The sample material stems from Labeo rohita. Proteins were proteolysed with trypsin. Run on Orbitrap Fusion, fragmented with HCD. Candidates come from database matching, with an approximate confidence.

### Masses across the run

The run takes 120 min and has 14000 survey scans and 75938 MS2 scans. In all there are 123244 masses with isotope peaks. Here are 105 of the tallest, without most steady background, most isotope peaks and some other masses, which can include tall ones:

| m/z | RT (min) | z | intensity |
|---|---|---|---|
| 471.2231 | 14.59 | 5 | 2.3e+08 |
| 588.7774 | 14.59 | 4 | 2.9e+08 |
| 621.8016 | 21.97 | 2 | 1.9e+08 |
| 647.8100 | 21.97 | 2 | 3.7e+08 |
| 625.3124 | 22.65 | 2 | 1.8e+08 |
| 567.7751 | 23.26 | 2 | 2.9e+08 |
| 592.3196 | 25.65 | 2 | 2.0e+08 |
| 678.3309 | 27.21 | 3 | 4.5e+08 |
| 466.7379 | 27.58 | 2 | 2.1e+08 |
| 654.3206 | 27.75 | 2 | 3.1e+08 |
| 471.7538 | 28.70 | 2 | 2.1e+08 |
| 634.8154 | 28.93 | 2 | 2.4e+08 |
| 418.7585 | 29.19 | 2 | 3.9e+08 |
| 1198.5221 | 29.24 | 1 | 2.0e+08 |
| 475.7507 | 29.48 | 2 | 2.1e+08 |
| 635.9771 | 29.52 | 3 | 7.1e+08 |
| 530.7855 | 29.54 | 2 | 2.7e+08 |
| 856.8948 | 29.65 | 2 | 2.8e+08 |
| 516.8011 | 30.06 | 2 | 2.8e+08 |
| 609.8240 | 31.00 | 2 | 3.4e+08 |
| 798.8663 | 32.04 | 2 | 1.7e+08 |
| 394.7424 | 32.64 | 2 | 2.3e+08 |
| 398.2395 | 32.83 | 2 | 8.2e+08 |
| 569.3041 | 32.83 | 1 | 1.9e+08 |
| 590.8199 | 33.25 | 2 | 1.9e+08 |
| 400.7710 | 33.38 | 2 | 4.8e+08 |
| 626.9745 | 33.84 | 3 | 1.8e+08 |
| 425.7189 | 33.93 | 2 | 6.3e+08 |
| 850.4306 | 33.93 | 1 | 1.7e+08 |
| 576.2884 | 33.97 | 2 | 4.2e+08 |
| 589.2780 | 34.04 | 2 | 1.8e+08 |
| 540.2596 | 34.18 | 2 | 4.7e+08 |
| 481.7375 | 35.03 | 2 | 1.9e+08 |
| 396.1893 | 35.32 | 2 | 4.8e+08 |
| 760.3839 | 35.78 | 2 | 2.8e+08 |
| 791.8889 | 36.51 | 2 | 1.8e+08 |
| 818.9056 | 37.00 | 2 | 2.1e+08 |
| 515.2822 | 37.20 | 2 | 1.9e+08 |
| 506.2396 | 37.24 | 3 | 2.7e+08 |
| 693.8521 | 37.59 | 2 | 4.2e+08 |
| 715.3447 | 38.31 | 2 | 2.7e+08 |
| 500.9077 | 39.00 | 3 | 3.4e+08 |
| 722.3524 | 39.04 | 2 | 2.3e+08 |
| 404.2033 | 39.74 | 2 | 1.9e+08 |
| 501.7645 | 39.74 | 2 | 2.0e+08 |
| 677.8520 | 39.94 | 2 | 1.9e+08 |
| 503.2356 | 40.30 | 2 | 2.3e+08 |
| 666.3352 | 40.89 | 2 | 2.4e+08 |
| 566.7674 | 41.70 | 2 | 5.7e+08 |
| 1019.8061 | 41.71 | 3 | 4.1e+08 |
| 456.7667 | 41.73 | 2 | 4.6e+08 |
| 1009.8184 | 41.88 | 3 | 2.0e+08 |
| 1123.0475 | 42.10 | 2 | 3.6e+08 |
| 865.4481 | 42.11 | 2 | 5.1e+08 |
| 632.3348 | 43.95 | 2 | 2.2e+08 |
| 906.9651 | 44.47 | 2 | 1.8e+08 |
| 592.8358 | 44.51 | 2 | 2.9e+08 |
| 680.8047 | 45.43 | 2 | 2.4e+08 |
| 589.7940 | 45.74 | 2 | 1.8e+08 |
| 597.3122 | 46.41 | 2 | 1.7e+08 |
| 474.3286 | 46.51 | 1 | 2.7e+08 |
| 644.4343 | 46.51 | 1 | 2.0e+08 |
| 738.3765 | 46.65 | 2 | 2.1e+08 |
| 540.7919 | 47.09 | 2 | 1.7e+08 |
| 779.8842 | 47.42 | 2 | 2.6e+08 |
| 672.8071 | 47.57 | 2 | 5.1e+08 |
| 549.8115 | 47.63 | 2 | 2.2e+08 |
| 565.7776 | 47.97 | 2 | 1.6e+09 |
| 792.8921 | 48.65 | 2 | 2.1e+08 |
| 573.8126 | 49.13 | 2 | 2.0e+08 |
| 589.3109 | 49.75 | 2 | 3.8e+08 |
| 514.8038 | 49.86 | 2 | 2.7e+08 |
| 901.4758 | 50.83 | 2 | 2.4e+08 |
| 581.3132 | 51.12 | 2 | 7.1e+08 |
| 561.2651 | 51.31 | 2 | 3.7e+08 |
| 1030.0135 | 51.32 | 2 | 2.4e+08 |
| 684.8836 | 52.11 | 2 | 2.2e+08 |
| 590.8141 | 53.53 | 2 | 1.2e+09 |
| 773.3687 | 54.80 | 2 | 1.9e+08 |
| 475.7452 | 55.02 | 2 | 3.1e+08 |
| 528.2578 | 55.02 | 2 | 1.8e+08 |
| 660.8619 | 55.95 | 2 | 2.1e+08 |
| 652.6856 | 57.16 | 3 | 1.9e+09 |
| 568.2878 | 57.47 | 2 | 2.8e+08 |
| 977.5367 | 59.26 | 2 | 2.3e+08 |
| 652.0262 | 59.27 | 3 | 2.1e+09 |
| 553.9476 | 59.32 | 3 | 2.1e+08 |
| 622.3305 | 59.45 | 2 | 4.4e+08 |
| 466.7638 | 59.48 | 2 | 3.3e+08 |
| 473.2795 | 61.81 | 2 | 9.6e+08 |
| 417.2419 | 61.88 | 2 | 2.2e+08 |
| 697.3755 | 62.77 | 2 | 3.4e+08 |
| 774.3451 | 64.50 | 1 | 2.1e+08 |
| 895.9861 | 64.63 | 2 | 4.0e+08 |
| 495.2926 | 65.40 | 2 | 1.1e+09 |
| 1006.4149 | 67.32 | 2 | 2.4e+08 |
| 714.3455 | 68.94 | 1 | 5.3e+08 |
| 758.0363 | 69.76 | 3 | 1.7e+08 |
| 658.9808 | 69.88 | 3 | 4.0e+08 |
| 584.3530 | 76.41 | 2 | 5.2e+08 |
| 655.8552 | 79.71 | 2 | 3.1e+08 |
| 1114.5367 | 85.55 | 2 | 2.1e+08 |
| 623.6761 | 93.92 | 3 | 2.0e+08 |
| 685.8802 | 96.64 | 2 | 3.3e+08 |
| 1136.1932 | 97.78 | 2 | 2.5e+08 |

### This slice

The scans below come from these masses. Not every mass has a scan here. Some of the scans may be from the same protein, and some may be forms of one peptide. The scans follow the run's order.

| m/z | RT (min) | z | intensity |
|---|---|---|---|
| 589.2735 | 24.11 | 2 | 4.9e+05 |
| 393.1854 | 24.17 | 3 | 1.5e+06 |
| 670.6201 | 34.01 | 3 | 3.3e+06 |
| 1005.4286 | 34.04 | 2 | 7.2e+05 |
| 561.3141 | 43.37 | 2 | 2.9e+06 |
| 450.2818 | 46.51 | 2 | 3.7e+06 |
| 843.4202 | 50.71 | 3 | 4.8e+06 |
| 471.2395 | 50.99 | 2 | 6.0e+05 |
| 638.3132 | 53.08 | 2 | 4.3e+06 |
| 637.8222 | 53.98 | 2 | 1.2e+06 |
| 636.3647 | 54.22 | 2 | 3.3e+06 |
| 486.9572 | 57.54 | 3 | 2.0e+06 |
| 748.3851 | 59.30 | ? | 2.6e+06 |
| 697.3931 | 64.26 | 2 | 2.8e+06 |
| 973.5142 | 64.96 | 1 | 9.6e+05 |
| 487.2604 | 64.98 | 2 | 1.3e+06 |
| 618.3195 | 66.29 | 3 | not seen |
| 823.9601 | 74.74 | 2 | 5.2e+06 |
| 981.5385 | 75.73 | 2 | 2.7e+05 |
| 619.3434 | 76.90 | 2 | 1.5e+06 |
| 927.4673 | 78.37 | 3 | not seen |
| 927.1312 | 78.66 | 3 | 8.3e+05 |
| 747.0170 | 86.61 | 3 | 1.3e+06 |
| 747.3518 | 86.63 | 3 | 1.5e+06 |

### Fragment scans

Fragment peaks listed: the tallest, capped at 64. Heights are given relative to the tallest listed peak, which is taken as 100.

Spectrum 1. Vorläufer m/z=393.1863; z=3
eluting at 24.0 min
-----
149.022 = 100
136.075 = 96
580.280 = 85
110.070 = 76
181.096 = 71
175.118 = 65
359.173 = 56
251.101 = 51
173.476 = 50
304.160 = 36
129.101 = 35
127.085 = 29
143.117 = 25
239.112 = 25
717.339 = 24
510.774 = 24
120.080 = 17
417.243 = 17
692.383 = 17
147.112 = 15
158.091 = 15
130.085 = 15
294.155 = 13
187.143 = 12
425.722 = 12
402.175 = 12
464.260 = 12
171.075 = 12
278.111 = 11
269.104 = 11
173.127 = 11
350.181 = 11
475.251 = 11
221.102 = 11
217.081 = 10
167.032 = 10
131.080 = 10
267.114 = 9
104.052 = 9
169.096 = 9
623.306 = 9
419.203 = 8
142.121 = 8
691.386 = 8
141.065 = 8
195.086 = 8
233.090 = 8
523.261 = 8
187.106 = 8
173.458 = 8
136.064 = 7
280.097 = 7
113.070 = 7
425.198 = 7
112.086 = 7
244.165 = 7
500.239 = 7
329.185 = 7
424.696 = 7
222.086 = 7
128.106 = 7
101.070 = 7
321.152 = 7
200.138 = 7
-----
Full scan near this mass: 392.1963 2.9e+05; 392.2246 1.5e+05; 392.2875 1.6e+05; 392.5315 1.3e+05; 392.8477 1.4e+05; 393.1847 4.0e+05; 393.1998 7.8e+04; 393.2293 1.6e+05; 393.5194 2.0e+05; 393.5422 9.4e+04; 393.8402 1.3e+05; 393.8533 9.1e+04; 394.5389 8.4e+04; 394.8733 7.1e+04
Assignment: LTDMHGNAYR
Confidence: 0.99
Fragment matches:
175.12 y1
523.26 y4
580.28 y5
717.34 y6
359.17 y6(2+)
424.70 y7(2+)
158.09 y1-NH3
321.15 y2-NH3
187.14 a2
104.05 immonium M
110.07 immonium H
112.09 immonium R-NH3
136.08 immonium Y
425.20 y7(2+) iso1

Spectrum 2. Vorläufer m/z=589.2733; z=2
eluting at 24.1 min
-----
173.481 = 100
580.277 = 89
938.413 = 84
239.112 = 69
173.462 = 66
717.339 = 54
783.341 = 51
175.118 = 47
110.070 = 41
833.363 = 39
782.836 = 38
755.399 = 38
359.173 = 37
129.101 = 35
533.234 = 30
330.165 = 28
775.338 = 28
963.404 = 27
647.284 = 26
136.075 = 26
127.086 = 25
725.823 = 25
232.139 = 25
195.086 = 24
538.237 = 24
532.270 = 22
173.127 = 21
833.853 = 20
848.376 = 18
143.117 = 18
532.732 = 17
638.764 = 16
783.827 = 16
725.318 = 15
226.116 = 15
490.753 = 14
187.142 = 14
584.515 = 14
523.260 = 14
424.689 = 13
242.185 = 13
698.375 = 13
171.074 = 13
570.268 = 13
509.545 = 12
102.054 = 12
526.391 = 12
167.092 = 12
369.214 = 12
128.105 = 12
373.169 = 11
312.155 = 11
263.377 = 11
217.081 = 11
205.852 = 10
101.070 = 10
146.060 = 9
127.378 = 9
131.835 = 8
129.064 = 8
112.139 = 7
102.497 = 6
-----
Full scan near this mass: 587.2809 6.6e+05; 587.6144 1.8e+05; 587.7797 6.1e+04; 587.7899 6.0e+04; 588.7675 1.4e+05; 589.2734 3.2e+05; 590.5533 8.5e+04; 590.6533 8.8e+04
The same neutral mass as scan 1, in a different charge state and at about the same time. Shared peaks include scan 1's y1, y4, y5, y6, y6(2+) and y7(2+).
Assignment: LTDMHGNAYR
Confidence: 0.99
Fragment matches:
175.12 y1
523.26 y4
580.28 y5
717.34 y6
359.17 y6(2+)
848.38 y7
424.69 y7(2+)
963.40 y8
532.73 y9(2+)
330.17 b3
312.16 b3-H2O
187.14 a2
110.07 immonium H
136.08 immonium Y

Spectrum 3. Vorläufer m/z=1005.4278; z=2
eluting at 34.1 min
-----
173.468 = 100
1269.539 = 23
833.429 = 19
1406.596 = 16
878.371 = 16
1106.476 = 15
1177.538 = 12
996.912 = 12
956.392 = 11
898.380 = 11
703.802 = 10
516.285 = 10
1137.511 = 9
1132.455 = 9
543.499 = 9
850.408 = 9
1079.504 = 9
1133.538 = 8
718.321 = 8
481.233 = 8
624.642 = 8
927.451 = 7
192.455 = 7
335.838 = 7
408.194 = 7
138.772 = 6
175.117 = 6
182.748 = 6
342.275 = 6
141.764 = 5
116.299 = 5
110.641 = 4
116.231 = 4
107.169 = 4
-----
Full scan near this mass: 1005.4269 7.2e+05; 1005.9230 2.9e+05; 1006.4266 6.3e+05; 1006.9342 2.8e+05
Assignment: VDC(cam)TQHYEVC(cam)SDNQVR
Confidence: 0.90
Fragment matches:
175.12 y1
516.29 y4
878.37 y7
1106.48 y9
1269.54 y10
1406.60 y11
703.80 y11(2+)
1132.46 b9
996.91 prec-NH3(2+)

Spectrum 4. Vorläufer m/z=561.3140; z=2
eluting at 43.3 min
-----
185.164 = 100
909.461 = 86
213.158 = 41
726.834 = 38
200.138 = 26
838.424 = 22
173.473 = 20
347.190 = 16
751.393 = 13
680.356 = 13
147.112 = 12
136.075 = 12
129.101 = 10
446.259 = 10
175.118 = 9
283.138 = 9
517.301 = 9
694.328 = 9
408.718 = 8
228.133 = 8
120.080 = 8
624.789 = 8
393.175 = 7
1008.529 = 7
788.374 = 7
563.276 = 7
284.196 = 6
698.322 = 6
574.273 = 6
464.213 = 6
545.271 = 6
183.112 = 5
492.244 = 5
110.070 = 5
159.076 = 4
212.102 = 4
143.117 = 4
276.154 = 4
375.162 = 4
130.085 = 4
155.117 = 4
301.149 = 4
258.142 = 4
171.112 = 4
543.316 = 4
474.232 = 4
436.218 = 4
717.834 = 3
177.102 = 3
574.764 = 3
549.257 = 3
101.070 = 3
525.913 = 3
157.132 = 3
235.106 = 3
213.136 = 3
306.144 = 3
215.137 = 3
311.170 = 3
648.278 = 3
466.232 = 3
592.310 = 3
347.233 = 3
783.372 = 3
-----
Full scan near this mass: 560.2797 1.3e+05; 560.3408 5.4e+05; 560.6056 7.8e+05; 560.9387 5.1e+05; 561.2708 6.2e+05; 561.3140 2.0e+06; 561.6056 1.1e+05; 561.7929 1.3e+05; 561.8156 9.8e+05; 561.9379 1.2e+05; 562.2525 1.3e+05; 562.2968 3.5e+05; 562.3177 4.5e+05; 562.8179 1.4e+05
Assignment: LVASAYAVAEK
Confidence: 0.99
Fragment matches:
147.11 y1
276.15 y2
347.19 y3
446.26 y4
680.36 y6
751.39 y7
838.42 y8
909.46 y9
1008.53 y10
213.16 b2
284.20 b3
129.10 y1-H2O
130.09 y1-NH3
258.14 y2-H2O
185.16 a2
143.12 internal-VA-CO
159.08 internal-AS
171.11 internal-VA
235.11 internal-AY
306.14 internal-AYA
393.18 internal-ASAY
136.08 immonium Y

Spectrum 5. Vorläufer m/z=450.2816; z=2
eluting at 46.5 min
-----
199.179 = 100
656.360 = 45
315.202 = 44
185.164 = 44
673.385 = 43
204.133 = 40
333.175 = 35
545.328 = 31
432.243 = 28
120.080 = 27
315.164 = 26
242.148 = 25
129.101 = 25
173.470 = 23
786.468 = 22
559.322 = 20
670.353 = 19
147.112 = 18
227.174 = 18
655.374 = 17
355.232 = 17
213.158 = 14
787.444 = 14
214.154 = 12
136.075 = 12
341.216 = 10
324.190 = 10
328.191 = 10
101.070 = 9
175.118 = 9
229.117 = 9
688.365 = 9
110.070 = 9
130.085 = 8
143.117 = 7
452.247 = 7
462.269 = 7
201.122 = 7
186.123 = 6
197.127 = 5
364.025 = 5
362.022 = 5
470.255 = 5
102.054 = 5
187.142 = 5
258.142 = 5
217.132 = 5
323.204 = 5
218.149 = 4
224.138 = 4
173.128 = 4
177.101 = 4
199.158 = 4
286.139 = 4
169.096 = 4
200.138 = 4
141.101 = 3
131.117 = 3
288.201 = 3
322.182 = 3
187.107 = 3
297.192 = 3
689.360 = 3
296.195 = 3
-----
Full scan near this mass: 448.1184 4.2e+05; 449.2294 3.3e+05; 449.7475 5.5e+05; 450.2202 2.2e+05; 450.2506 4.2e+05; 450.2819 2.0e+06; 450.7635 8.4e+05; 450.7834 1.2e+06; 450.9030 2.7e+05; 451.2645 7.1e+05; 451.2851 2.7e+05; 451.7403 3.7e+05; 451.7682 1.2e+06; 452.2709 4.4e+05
Assignment: IIQLVEGK
Confidence: 0.99
Fragment matches:
147.11 y1
204.13 y2
333.18 y3
432.24 y4
545.33 y5
673.39 y6
786.47 y7
227.17 b2
355.23 b3
129.10 y1-H2O
130.09 y1-NH3
186.12 y2-H2O
187.11 y2-NH3
315.16 y3-H2O
655.37 y6-H2O
656.36 y6-NH3
328.19 y6-H2O(2+)
199.18 a2
185.16 internal-LV-CO
201.12 internal-VE-CO
213.16 internal-LV
214.15 internal-IQ-CO
229.12 internal-VE
242.15 internal-IQ
286.14 internal-VEG
341.22 internal-QLV
470.26 internal-QLVE
101.07 immonium Q
102.05 immonium E

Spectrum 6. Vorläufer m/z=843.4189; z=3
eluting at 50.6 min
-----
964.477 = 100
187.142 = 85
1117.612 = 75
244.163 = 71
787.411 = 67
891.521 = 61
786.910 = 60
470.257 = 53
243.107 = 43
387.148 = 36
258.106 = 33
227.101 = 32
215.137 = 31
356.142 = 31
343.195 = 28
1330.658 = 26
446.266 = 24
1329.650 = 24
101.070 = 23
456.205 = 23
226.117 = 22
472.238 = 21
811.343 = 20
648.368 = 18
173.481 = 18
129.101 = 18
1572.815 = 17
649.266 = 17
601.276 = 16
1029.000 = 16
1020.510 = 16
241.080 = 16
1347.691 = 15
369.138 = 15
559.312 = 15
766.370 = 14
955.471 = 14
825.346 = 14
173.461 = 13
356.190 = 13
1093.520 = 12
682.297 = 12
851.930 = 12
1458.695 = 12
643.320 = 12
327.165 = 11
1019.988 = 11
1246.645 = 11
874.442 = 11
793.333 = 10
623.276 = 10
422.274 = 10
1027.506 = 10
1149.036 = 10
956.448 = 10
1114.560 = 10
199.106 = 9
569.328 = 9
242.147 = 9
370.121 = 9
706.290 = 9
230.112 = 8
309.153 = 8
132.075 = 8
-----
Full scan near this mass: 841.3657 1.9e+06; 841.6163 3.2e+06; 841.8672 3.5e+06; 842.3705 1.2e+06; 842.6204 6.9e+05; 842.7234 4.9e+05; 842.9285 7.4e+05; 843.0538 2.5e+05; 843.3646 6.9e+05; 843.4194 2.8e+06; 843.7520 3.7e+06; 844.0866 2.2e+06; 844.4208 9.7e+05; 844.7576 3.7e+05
Assignment: TLQEEPEEPQTEPEPPKVPEPK
Confidence: 0.99
Fragment matches:
244.16 y2
470.26 y4
569.33 y5
891.52 y8
446.27 y8(2+)
1117.61 y10
559.31 y10(2+)
1572.82 y14
786.91 y14(2+)
964.48 y17(2+)
1029.00 y18(2+)
1093.52 y19(2+)
215.14 b2
343.20 b3
472.24 b4
601.28 b5
129.10 y1-H2O
955.47 y17-H2O(2+)
1019.99 y18-H2O(2+)
1149.04 y20-NH3(2+)
187.14 a2
199.11 internal-EP-CO
226.12 internal-PQ
227.10 internal-EP
230.11 internal-QT
242.15 internal-LQ
258.11 internal-QE
309.15 internal-PQT-H2O
327.17 internal-PQT
356.14 internal-EEP
369.14 internal-QEE-H2O
387.15 internal-QEE
422.27 internal-PPKV
456.21 internal-EPQT
648.37 internal-PEPPKV
682.30 internal-PEEPQT
101.07 immonium Q
787.41 y14(2+) iso1

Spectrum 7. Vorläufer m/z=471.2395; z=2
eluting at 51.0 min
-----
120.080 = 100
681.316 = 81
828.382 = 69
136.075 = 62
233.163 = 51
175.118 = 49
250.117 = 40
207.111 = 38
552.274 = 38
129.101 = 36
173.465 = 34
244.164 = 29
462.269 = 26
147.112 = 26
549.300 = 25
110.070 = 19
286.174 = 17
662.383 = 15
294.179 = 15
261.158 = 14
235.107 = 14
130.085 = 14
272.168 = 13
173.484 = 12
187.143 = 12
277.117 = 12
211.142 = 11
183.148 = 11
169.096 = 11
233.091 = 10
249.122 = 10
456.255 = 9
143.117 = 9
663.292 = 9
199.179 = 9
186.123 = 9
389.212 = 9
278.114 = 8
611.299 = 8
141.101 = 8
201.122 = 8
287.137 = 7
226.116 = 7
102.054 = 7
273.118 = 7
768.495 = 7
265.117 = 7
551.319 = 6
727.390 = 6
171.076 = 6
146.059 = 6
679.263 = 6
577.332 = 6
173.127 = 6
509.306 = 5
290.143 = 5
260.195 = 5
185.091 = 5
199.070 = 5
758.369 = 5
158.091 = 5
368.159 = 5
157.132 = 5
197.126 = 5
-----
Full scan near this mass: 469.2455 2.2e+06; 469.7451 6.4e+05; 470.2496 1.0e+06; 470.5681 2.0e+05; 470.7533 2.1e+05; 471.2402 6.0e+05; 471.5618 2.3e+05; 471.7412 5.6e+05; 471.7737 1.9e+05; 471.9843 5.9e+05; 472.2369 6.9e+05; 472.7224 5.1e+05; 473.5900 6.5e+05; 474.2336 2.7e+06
Assignment: IFEYVDR
Confidence: 0.99
Fragment matches:
175.12 y1
290.14 y2
389.21 y3
552.27 y4
681.32 y5
828.38 y6
261.16 b2
158.09 y1-NH3
273.12 y2-NH3
233.16 a2
249.12 internal-FE-CO
277.12 internal-FE
102.05 immonium E
120.08 immonium F
136.08 immonium Y

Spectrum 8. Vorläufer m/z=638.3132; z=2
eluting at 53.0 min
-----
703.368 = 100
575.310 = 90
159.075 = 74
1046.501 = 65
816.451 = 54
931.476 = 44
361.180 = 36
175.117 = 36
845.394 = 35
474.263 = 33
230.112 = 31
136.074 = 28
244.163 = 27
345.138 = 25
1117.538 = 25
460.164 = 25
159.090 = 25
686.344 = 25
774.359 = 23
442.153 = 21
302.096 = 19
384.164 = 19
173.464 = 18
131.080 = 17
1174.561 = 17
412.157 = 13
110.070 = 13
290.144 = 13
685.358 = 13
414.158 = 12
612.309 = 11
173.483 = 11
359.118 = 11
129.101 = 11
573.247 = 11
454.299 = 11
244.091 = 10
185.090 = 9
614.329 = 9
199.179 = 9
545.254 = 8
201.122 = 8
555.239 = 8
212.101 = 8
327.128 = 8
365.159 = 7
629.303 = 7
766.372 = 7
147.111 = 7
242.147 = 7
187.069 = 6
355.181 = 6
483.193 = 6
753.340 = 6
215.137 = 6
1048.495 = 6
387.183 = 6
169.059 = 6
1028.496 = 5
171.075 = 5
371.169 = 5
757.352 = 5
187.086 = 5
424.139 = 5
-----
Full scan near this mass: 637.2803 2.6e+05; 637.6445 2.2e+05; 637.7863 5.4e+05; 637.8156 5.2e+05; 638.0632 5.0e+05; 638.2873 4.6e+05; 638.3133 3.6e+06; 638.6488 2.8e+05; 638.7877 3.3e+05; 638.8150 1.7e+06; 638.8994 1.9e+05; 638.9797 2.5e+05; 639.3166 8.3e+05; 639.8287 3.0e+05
Assignment: TGADDLQTLADR
Confidence: 0.99
Fragment matches:
175.12 y1
290.14 y2
361.18 y3
474.26 y4
575.31 y5
703.37 y6
816.45 y7
931.48 y8
1046.50 y9
1117.54 y10
1174.56 y11
159.08 b2
230.11 b3
345.14 b4
460.16 b5
573.25 b6
685.36 y6-H2O
686.34 y6-NH3
1028.50 y9-H2O
212.10 b3-H2O
327.13 b4-H2O
442.15 b5-H2O
555.24 b6-H2O
131.08 a2
545.25 a6
629.30 prec-H2O(2+)
187.07 internal-AD
215.14 internal-TL
242.15 internal-LQ
244.09 internal-GAD
302.10 internal-ADD
359.12 internal-GADD

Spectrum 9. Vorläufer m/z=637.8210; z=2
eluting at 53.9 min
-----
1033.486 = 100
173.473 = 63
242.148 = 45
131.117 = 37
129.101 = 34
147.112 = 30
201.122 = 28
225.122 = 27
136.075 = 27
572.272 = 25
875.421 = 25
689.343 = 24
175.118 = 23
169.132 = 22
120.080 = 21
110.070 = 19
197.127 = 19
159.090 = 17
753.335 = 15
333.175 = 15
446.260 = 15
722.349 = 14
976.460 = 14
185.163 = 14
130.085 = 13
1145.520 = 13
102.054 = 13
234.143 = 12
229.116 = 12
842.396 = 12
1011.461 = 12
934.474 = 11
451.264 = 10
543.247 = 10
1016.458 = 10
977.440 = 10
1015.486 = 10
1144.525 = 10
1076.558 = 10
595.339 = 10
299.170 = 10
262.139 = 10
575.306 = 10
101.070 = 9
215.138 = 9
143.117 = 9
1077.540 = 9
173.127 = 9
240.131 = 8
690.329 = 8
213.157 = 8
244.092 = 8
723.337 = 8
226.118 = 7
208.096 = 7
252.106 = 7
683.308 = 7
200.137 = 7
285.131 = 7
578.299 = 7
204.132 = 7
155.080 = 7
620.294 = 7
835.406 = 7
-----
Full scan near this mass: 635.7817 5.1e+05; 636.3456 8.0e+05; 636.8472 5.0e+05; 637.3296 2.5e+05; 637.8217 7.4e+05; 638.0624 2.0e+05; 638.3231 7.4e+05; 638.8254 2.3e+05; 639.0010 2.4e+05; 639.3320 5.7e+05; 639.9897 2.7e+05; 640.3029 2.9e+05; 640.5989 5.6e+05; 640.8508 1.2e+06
Assignment: LQGTWNELADK
Confidence: 0.99
Fragment matches:
147.11 y1
262.14 y2
333.18 y3
446.26 y4
575.31 y5
689.34 y6
875.42 y7
976.46 y8
1033.49 y9
242.15 b2
299.17 b3
129.10 y1-H2O
130.09 y1-NH3
1015.49 y9-H2O
1016.46 y9-NH3
1144.53 y10-NH3
572.27 y10-H2O(2+)
225.12 b2-NH3
683.31 b6-NH3
101.07 immonium Q
102.05 immonium E
159.09 immonium W
1145.52 y10-NH3 iso1

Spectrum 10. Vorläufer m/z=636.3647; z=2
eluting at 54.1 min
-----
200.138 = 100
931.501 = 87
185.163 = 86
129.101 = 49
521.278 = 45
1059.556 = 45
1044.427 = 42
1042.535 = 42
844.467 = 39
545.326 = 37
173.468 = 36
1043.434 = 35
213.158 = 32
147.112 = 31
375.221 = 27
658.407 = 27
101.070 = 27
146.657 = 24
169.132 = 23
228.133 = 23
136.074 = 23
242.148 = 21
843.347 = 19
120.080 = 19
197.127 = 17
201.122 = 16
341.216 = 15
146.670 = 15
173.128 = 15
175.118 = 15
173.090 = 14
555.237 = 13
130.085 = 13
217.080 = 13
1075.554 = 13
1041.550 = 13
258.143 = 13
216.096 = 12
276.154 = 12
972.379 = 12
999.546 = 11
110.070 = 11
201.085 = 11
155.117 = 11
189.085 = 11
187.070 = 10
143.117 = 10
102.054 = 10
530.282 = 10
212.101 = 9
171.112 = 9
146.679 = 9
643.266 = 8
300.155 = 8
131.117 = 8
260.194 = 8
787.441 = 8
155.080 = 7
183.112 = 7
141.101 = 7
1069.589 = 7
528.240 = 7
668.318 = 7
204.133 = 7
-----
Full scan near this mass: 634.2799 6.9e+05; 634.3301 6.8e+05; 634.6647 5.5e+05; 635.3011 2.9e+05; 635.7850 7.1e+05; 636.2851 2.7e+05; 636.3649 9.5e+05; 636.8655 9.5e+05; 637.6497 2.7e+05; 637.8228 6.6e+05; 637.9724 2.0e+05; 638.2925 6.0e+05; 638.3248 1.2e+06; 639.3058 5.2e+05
Assignment: VLQSGELGIVEK
Confidence: 0.99
Fragment matches:
147.11 y1
276.15 y2
375.22 y3
545.33 y5
658.41 y6
787.44 y7
844.47 y8
931.50 y9
1059.56 y10
530.28 y10(2+)
213.16 b2
341.22 b3
129.10 y1-H2O
130.09 y1-NH3
258.14 y2-H2O
1041.55 y10-H2O
1042.54 y10-NH3
521.28 y10-H2O(2+)
185.16 a2
143.12 internal-LG-CO
171.11 internal-LG
187.07 internal-GE
216.10 internal-QS
242.15 internal-LQ
300.16 internal-GEL
101.07 immonium Q
102.05 immonium E

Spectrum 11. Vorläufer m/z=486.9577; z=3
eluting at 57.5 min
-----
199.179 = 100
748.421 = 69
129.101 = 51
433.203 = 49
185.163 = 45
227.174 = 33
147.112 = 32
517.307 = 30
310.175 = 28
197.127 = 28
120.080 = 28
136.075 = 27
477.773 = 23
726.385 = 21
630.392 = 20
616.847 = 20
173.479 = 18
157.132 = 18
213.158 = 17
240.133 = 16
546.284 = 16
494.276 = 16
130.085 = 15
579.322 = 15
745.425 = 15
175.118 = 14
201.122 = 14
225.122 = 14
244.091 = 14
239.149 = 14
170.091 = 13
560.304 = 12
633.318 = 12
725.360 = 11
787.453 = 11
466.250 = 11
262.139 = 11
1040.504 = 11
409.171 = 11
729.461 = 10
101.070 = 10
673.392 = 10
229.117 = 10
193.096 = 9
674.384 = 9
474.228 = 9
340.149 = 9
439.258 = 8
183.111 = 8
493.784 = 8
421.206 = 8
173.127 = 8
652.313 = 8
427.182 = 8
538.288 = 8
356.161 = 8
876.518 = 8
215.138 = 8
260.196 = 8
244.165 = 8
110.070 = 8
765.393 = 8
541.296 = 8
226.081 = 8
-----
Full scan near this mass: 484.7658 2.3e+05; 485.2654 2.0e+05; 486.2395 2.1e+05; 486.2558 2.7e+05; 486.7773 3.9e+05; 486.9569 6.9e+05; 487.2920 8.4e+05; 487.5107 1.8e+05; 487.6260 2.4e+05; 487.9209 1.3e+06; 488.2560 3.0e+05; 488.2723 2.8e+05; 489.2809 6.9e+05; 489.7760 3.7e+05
Assignment: ILLDQKPLVEYK
Confidence: 0.99
Fragment matches:
147.11 y1
310.18 y2
538.29 y4
748.42 y6
876.52 y7
560.30 y9(2+)
616.85 y10(2+)
673.39 y11(2+)
227.17 b2
129.10 y1-H2O
130.09 y1-NH3
421.21 y3-H2O
493.78 y8-H2O(2+)
494.28 y8-NH3(2+)
199.18 a2
101.07 immonium Q
136.08 immonium Y

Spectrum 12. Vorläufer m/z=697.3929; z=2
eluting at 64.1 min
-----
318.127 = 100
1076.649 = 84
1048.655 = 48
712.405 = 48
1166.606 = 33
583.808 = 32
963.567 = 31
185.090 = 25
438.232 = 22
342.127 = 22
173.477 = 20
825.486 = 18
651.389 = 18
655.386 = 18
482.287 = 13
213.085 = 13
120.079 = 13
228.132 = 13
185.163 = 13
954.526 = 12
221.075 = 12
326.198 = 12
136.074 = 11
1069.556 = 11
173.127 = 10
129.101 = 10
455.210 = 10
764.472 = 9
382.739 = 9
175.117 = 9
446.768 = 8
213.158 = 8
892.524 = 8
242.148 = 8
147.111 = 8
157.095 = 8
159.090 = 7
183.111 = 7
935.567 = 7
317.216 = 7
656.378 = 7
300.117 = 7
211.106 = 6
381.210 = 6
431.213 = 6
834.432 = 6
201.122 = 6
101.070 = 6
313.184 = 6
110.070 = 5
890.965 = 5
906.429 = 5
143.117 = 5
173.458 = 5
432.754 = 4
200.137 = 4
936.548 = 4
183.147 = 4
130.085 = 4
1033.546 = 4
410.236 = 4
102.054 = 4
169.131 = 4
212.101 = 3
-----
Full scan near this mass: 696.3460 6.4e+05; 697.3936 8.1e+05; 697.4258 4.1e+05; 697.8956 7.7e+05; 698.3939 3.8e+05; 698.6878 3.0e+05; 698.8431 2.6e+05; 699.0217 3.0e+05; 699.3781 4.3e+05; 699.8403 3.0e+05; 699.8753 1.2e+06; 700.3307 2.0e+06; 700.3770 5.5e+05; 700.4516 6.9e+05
Assignment: RVPQAVLQALPSD
Confidence: 0.99
Fragment matches:
221.08 y2
318.13 y3
431.21 y4
651.39 b6
326.20 b6(2+)
764.47 b7
382.74 b7(2+)
892.52 b8
446.77 b8(2+)
963.57 b9
482.29 b9(2+)
1076.65 b10
300.12 y3-H2O
935.57 a9
1048.66 a10
313.18 internal-LQA
410.24 internal-QALP
101.07 immonium Q
Likely also present: LNPDELGPQALAR (2+), giving y1 175.12, b2 228.13, y6 655.39, y7 712.41, y8 825.49, y9 954.53, y10 1069.56, y11 1166.61

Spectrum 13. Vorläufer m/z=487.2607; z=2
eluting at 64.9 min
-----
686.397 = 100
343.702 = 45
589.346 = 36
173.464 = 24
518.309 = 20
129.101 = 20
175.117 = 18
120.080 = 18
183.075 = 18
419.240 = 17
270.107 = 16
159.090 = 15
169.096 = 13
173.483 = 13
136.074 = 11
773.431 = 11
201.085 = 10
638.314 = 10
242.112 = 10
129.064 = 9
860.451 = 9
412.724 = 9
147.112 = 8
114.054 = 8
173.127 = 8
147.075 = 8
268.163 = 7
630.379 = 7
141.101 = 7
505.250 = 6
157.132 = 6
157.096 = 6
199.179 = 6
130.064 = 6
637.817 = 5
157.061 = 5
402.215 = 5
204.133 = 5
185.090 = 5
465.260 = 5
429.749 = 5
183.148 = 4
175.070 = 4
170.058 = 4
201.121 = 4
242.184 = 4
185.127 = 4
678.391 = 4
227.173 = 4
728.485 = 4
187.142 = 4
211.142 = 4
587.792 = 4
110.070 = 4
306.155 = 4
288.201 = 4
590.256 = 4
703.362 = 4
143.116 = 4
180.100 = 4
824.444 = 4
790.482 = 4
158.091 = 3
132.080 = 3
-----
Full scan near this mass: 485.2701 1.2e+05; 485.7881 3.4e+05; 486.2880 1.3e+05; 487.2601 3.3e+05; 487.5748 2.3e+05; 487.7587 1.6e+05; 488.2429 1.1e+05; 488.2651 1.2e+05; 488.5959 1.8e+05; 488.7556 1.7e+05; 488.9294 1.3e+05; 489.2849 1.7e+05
Assignment: (ac)-ASSPAVLMR
Confidence: 0.99
Fragment matches:
175.12 y1
306.16 y2
419.24 y3
518.31 y4
589.35 y5
686.40 y6
343.70 y6(2+)
773.43 y7
860.45 y8
114.05 b1
201.09 b2
158.09 y1-NH3
402.22 y3-NH3
183.08 b2-H2O
270.11 b3-H2O
141.10 internal-PA-CO
147.08 internal-SS-CO
157.06 internal-SS-H2O
157.10 internal-SP-CO
169.10 internal-PA
175.07 internal-SS
185.09 internal-SP
268.16 internal-PAV

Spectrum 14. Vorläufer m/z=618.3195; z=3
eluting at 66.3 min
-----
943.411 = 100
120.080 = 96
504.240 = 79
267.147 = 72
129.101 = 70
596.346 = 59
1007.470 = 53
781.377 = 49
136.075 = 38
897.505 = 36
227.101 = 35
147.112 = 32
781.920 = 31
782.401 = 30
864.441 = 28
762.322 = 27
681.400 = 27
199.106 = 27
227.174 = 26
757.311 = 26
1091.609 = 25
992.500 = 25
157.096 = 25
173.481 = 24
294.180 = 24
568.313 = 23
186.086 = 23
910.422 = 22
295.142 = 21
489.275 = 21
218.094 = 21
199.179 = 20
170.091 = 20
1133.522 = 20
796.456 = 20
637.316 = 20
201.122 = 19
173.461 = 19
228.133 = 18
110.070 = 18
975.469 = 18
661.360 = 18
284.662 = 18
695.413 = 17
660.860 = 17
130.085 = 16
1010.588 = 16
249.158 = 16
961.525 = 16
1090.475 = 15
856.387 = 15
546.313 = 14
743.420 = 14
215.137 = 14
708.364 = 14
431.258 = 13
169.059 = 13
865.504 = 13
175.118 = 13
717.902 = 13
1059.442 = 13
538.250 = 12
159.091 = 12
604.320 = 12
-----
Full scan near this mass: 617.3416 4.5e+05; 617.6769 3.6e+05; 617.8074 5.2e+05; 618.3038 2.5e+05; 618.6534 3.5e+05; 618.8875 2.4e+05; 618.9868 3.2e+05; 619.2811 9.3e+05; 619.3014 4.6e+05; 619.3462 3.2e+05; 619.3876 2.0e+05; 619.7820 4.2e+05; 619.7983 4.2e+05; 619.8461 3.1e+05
Assignment: KWDTC(cam)APEAILHAVGGK
Confidence: 0.90
Fragment matches:
147.11 y1
431.26 y5
568.31 y6
284.66 y6(2+)
681.40 y7
865.50 y9
1091.61 y11
546.31 y11(2+)
762.32 b6
1059.44 b9
129.10 y1-H2O
130.09 y1-NH3
489.28 y10-NH3(2+)
110.07 immonium H
159.09 immonium W
Likely also present: ILITTVPPNLR (2+), giving y1 175.12, b2 227.17, y5 596.35, y6 695.41, y7 796.46, y8 897.51, y9 1010.59

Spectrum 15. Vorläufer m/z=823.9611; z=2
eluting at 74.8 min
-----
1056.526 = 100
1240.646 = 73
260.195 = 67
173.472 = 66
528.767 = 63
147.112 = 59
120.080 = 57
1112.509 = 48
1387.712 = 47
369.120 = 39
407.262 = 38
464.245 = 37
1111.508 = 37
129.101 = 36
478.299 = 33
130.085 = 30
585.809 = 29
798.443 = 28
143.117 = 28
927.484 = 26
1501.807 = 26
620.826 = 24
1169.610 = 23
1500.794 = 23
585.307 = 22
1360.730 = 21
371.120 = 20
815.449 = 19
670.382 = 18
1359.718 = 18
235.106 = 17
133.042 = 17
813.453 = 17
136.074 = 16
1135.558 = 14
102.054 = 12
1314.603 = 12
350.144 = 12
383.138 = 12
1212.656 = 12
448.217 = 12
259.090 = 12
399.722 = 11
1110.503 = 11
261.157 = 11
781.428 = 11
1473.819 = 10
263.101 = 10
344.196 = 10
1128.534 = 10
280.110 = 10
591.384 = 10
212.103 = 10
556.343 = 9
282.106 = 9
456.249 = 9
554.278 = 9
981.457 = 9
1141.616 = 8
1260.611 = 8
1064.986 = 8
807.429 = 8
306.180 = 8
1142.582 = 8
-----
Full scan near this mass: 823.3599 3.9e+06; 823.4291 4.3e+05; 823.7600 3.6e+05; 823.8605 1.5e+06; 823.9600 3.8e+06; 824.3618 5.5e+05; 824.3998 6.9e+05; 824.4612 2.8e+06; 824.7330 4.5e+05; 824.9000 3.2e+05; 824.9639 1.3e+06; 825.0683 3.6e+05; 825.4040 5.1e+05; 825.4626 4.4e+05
Assignment: TIFSNYTKLTAFIK
Confidence: 0.80
Other candidates: TIFSNYTKTLAFIK 0.10
These differ by one swap of neighbours.
Fragment matches for the first candidate:
147.11 y1
260.20 y2
407.26 y3
478.30 y4
1169.61 b10
585.31 b10(2+)
1240.65 b11
620.83 b11(2+)
1387.71 b12
1500.79 b13
129.10 y1-H2O
130.09 y1-NH3
344.20 b3-H2O
1141.62 a10
1212.66 a11
1359.72 a12
815.45 prec-NH3(2+)
120.08 immonium F
136.07 immonium Y
585.81 b10(2+) iso1
1360.73 a12 iso1
1501.81 b13 iso1

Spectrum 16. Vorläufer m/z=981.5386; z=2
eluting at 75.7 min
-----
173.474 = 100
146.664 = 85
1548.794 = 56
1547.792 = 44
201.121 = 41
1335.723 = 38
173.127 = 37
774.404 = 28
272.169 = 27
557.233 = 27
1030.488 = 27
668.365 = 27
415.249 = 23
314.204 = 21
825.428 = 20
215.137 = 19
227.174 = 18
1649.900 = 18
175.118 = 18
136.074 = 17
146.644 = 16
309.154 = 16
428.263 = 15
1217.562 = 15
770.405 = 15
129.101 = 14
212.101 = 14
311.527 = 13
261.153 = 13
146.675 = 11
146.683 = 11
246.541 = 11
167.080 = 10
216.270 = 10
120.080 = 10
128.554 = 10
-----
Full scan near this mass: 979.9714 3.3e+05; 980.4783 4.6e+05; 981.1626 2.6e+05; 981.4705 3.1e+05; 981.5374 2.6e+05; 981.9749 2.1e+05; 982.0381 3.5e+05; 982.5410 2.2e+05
Assignment: TVITPDPNLQIDQVGVPR
Confidence: 0.90
Fragment matches:
175.12 y1
272.17 y2
428.26 y4
770.41 y7
1335.72 y12
668.37 y12(2+)
1547.79 y14
774.40 y14(2+)
201.12 b2
314.20 b3
415.25 b4
173.13 a2
1548.79 y14 iso1

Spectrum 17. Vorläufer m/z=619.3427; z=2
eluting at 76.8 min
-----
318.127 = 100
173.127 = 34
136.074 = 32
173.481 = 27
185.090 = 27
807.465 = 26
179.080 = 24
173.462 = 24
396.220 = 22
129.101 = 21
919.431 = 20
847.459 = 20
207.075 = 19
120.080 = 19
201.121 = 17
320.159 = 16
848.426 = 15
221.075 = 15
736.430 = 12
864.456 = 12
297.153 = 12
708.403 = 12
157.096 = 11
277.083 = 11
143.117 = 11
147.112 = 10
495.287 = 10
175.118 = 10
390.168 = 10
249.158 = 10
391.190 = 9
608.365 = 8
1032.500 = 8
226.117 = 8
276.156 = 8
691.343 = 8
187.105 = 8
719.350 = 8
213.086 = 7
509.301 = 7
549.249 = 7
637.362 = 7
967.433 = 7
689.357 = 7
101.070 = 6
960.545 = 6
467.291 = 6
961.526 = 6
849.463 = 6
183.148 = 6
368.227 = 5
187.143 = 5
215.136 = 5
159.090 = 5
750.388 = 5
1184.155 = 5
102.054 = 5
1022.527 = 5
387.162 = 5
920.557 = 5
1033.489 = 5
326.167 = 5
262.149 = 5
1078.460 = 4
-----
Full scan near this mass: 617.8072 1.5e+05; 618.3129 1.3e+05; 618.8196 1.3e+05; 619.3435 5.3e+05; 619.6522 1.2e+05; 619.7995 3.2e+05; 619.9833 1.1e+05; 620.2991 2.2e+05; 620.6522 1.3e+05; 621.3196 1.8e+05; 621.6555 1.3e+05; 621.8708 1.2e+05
Compared with scan 12, the neutral mass is about 156.10 Da lighter. Shared peaks include that scan's y2 and y3. Moved by the same mass: scan 12's b6 to 495.29 (b5 here), b8 to 736.43 (b7 here), b9 to 807.47 (b8 here), b10 to 920.56 (b9 here).
Assignment: VPQAVLQALPSD
Confidence: 0.99
Fragment matches:
221.08 y2
318.13 y3
396.22 b4
495.29 b5
736.43 b7
807.47 b8
920.56 b9
368.23 a4
467.29 a5
297.15 internal-PQA
509.30 internal-PQAVL
637.36 internal-PQAVLQ
101.07 immonium Q

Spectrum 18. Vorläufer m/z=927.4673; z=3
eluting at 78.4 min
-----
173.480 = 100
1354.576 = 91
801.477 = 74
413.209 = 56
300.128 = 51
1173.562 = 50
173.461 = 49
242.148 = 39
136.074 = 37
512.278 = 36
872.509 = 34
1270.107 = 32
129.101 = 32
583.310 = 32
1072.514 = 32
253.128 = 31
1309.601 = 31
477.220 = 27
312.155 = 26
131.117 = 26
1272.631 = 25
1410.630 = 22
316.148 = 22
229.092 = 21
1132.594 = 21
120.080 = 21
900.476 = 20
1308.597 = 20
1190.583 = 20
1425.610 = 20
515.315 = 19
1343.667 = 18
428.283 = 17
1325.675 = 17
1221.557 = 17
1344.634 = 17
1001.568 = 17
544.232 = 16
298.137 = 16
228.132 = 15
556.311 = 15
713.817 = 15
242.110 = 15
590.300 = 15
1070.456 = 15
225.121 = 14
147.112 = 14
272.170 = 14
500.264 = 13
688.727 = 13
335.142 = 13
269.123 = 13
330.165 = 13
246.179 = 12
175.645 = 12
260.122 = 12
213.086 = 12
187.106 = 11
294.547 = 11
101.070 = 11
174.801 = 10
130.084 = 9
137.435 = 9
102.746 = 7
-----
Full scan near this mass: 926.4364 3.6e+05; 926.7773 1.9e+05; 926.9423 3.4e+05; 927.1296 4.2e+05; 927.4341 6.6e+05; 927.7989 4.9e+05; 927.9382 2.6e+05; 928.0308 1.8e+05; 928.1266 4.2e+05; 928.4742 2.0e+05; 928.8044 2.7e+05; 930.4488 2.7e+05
Assignment: LQGTWNELADKYNNMEAPPVYVVK isolated at M+1
Confidence: 0.85
Fragment matches:
147.11 y1
246.18 y2
801.48 y7
872.51 y8
1001.57 y9
1132.59 y10
1190.58 y20(2+)
242.15 b2
129.10 y1-H2O
130.08 y1-NH3
1343.67 y12-NH3
225.12 b2-NH3
1308.60 b23-NH3(2+)
101.07 immonium Q
136.07 immonium Y

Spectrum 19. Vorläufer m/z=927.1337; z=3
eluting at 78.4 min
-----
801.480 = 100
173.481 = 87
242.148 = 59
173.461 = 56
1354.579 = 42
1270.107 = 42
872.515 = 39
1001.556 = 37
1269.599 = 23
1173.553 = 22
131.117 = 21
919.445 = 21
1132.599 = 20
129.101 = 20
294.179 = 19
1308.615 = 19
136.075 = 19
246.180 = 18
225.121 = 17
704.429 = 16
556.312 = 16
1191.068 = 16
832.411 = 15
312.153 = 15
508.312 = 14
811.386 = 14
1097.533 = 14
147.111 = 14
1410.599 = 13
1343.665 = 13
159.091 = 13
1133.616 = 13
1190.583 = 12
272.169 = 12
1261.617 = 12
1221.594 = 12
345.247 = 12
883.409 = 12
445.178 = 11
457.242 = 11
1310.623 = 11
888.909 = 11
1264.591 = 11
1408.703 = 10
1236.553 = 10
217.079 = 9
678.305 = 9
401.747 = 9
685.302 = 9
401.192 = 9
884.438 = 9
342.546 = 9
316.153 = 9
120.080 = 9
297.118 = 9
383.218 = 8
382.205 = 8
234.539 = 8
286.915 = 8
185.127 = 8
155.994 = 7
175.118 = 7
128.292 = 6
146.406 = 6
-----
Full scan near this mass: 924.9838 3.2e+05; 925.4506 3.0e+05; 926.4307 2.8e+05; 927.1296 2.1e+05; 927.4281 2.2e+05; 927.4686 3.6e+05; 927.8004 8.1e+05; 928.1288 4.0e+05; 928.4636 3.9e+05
Assignment: LQGTWNELADKYNNMEAPPVYVVK
Confidence: 0.99
Fragment matches:
147.11 y1
246.18 y2
345.25 y3
508.31 y4
704.43 y6
801.48 y7
872.52 y8
1001.56 y9
1132.60 y10
919.45 y16(2+)
1097.53 y19(2+)
1190.58 y20(2+)
1269.60 y22(2+)
242.15 b2
129.10 y1-H2O
1343.67 y12-NH3
225.12 b2-NH3
382.21 b4-H2O
1308.62 b23-NH3(2+)
185.13 internal-LA
294.18 internal-PPV
457.24 internal-PPVY
556.31 internal-PPVYV
136.08 immonium Y
159.09 immonium W
1270.11 y22(2+) iso1

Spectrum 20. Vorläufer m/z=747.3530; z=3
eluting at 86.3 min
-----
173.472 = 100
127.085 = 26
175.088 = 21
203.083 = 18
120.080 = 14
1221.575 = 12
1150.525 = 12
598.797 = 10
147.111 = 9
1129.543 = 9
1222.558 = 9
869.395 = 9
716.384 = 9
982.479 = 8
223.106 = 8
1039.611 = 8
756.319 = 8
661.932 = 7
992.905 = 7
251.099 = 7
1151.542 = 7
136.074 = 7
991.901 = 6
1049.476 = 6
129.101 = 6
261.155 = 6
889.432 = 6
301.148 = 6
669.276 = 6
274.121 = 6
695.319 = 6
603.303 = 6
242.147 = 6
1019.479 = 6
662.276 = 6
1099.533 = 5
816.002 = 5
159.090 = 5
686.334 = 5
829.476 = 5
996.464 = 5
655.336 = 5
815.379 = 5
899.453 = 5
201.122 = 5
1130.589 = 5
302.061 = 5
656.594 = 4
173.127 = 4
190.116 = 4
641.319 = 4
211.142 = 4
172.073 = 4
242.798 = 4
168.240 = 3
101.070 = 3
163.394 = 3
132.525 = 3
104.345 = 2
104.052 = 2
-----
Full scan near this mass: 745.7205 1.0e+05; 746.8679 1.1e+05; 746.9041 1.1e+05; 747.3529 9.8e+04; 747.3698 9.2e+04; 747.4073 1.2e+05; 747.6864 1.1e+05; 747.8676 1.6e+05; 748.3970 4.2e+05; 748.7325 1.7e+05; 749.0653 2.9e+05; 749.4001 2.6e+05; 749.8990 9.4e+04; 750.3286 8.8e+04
Assignment: AMASTWEQLATSFEHSDSIK isolated at M+1
Confidence: 0.90
Fragment matches:
147.11 y1
686.33 y6
815.38 y7
1049.48 y9
1150.53 y10
1221.58 y11
889.43 y15(2+)
203.08 b2
274.12 b3
129.10 y1-H2O
175.09 a2
101.07 immonium Q
104.05 immonium M
120.08 immonium F
159.09 immonium W

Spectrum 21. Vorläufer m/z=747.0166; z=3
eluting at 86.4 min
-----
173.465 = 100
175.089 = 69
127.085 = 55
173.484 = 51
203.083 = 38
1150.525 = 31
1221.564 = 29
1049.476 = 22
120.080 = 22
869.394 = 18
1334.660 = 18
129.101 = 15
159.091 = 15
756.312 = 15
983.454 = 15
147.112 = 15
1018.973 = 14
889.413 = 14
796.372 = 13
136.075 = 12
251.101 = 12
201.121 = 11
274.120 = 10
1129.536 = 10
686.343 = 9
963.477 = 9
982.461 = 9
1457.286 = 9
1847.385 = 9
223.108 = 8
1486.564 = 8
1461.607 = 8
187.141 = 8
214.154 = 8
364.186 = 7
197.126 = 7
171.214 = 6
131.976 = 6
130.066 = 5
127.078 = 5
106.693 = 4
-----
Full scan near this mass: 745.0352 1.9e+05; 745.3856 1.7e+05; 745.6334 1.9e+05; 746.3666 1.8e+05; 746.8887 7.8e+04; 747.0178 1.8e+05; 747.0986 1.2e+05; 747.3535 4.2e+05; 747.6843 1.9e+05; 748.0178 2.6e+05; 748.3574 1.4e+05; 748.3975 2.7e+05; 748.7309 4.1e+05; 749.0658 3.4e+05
Assignment: AMASTWEQLATSFEHSDSIK
Confidence: 0.99
Fragment matches:
147.11 y1
686.34 y6
1049.48 y9
1150.53 y10
1221.56 y11
796.37 y14(2+)
889.41 y15(2+)
983.45 y17(2+)
1018.97 y18(2+)
203.08 b2
274.12 b3
129.10 y1-H2O
175.09 a2
201.12 internal-SI
120.08 immonium F
159.09 immonium W

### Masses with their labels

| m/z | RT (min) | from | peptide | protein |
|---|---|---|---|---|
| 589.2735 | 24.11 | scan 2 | LTDMHGNAYR | 3'(2'),5'-bisphosphate nucleotidase 1 (A0ABQ8LM84) |
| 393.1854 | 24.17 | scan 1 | LTDMHGNAYR | 3'(2'),5'-bisphosphate nucleotidase 1 (A0ABQ8LM84) |
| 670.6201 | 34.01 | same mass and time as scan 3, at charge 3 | VDC(cam)TQHYEVC(cam)SDNQVR | protein disulfide-isomerase (A0A498NBH4) |
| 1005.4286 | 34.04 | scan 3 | VDC(cam)TQHYEVC(cam)SDNQVR | protein disulfide-isomerase (A0A498NBH4) |
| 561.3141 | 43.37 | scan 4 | LVASAYAVAEK | 3'(2'),5'-bisphosphate nucleotidase 1 (A0ABQ8LM84) |
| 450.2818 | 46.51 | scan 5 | IIQLVEGK | 3'(2'),5'-bisphosphate nucleotidase 1 (A0ABQ8LM84) |
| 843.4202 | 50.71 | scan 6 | TLQEEPEEPQTEPEPPKVPEPK | protein disulfide-isomerase (A0A498NBH4) |
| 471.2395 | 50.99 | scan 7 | IFEYVDR | Antigen peptide transporter 1 (A0ABQ8LWA4) |
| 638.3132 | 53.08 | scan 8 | TGADDLQTLADR | 3'(2'),5'-bisphosphate nucleotidase 1 (A0ABQ8LM84) |
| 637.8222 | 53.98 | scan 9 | LQGTWNELADK | protein disulfide-isomerase (A0A498NBH4) |
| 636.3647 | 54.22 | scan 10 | VLQSGELGIVEK | 3'(2'),5'-bisphosphate nucleotidase 1 (A0ABQ8LM84) |
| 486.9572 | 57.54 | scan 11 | ILLDQKPLVEYK | Antigen peptide transporter 1 (A0ABQ8LWA4) |
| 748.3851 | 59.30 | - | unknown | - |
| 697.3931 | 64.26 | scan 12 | RVPQAVLQALPSD | 3'(2'),5'-bisphosphate nucleotidase 1 (A0ABQ8LM84) |
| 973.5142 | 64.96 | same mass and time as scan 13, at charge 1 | (ac)-ASSPAVLMR | 3'(2'),5'-bisphosphate nucleotidase 1 (A0ABQ8LM84) |
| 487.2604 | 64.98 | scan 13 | (ac)-ASSPAVLMR | 3'(2'),5'-bisphosphate nucleotidase 1 (A0ABQ8LM84) |
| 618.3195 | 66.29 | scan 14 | KWDTC(cam)APEAILHAVGGK | 3'(2'),5'-bisphosphate nucleotidase 1 (A0ABQ8LM84) |
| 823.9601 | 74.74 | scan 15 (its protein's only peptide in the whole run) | TIFSNYTKLTAFIK (uncertain) | Solute carrier family 25 member 45 isoform X1 (A0A498NDM9), if the peptide is right (rests on one peptide) |
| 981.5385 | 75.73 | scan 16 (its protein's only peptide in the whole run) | TVITPDPNLQIDQVGVPR | DNA-directed RNA polymerase subunit (A0A498LS48) (rests on one peptide) |
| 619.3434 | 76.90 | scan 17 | VPQAVLQALPSD | 3'(2'),5'-bisphosphate nucleotidase 1 (A0ABQ8LM84) |
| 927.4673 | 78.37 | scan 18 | LQGTWNELADKYNNMEAPPVYVVK isolated at M+1 | protein disulfide-isomerase (A0A498NBH4) |
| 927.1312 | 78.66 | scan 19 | LQGTWNELADKYNNMEAPPVYVVK | protein disulfide-isomerase (A0A498NBH4) |
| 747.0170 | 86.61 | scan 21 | AMASTWEQLATSFEHSDSIK | protein disulfide-isomerase (A0A498NBH4) |
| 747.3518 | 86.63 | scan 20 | AMASTWEQLATSFEHSDSIK isolated at M+1 | protein disulfide-isomerase (A0A498NBH4) |

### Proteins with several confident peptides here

- Scans 1, 2, 4, 5, 8, 10, 12, 13, 14 and 17: 9 peptides of 3'(2'),5'-bisphosphate nucleotidase 1 (H4Q32_014517, A0ABQ8LM84). These scans cover residues 2-21, 29-52, 225-232, 245-271 and 297-309 of its 309 residues.
- Scans 3, 6, 9, 18, 19, 20 and 21: 5 peptides of protein disulfide-isomerase (ROHU_017679, A0A498NBH4). These scans cover residues 57-80, 130-151, 185-204 and 208-223 of its 397 residues.
- Scans 7 and 11: 2 peptides of Antigen peptide transporter 1 (H4Q32_017174, A0ABQ8LWA4). These scans cover residues 451-457 and 535-546 of its 729 residues.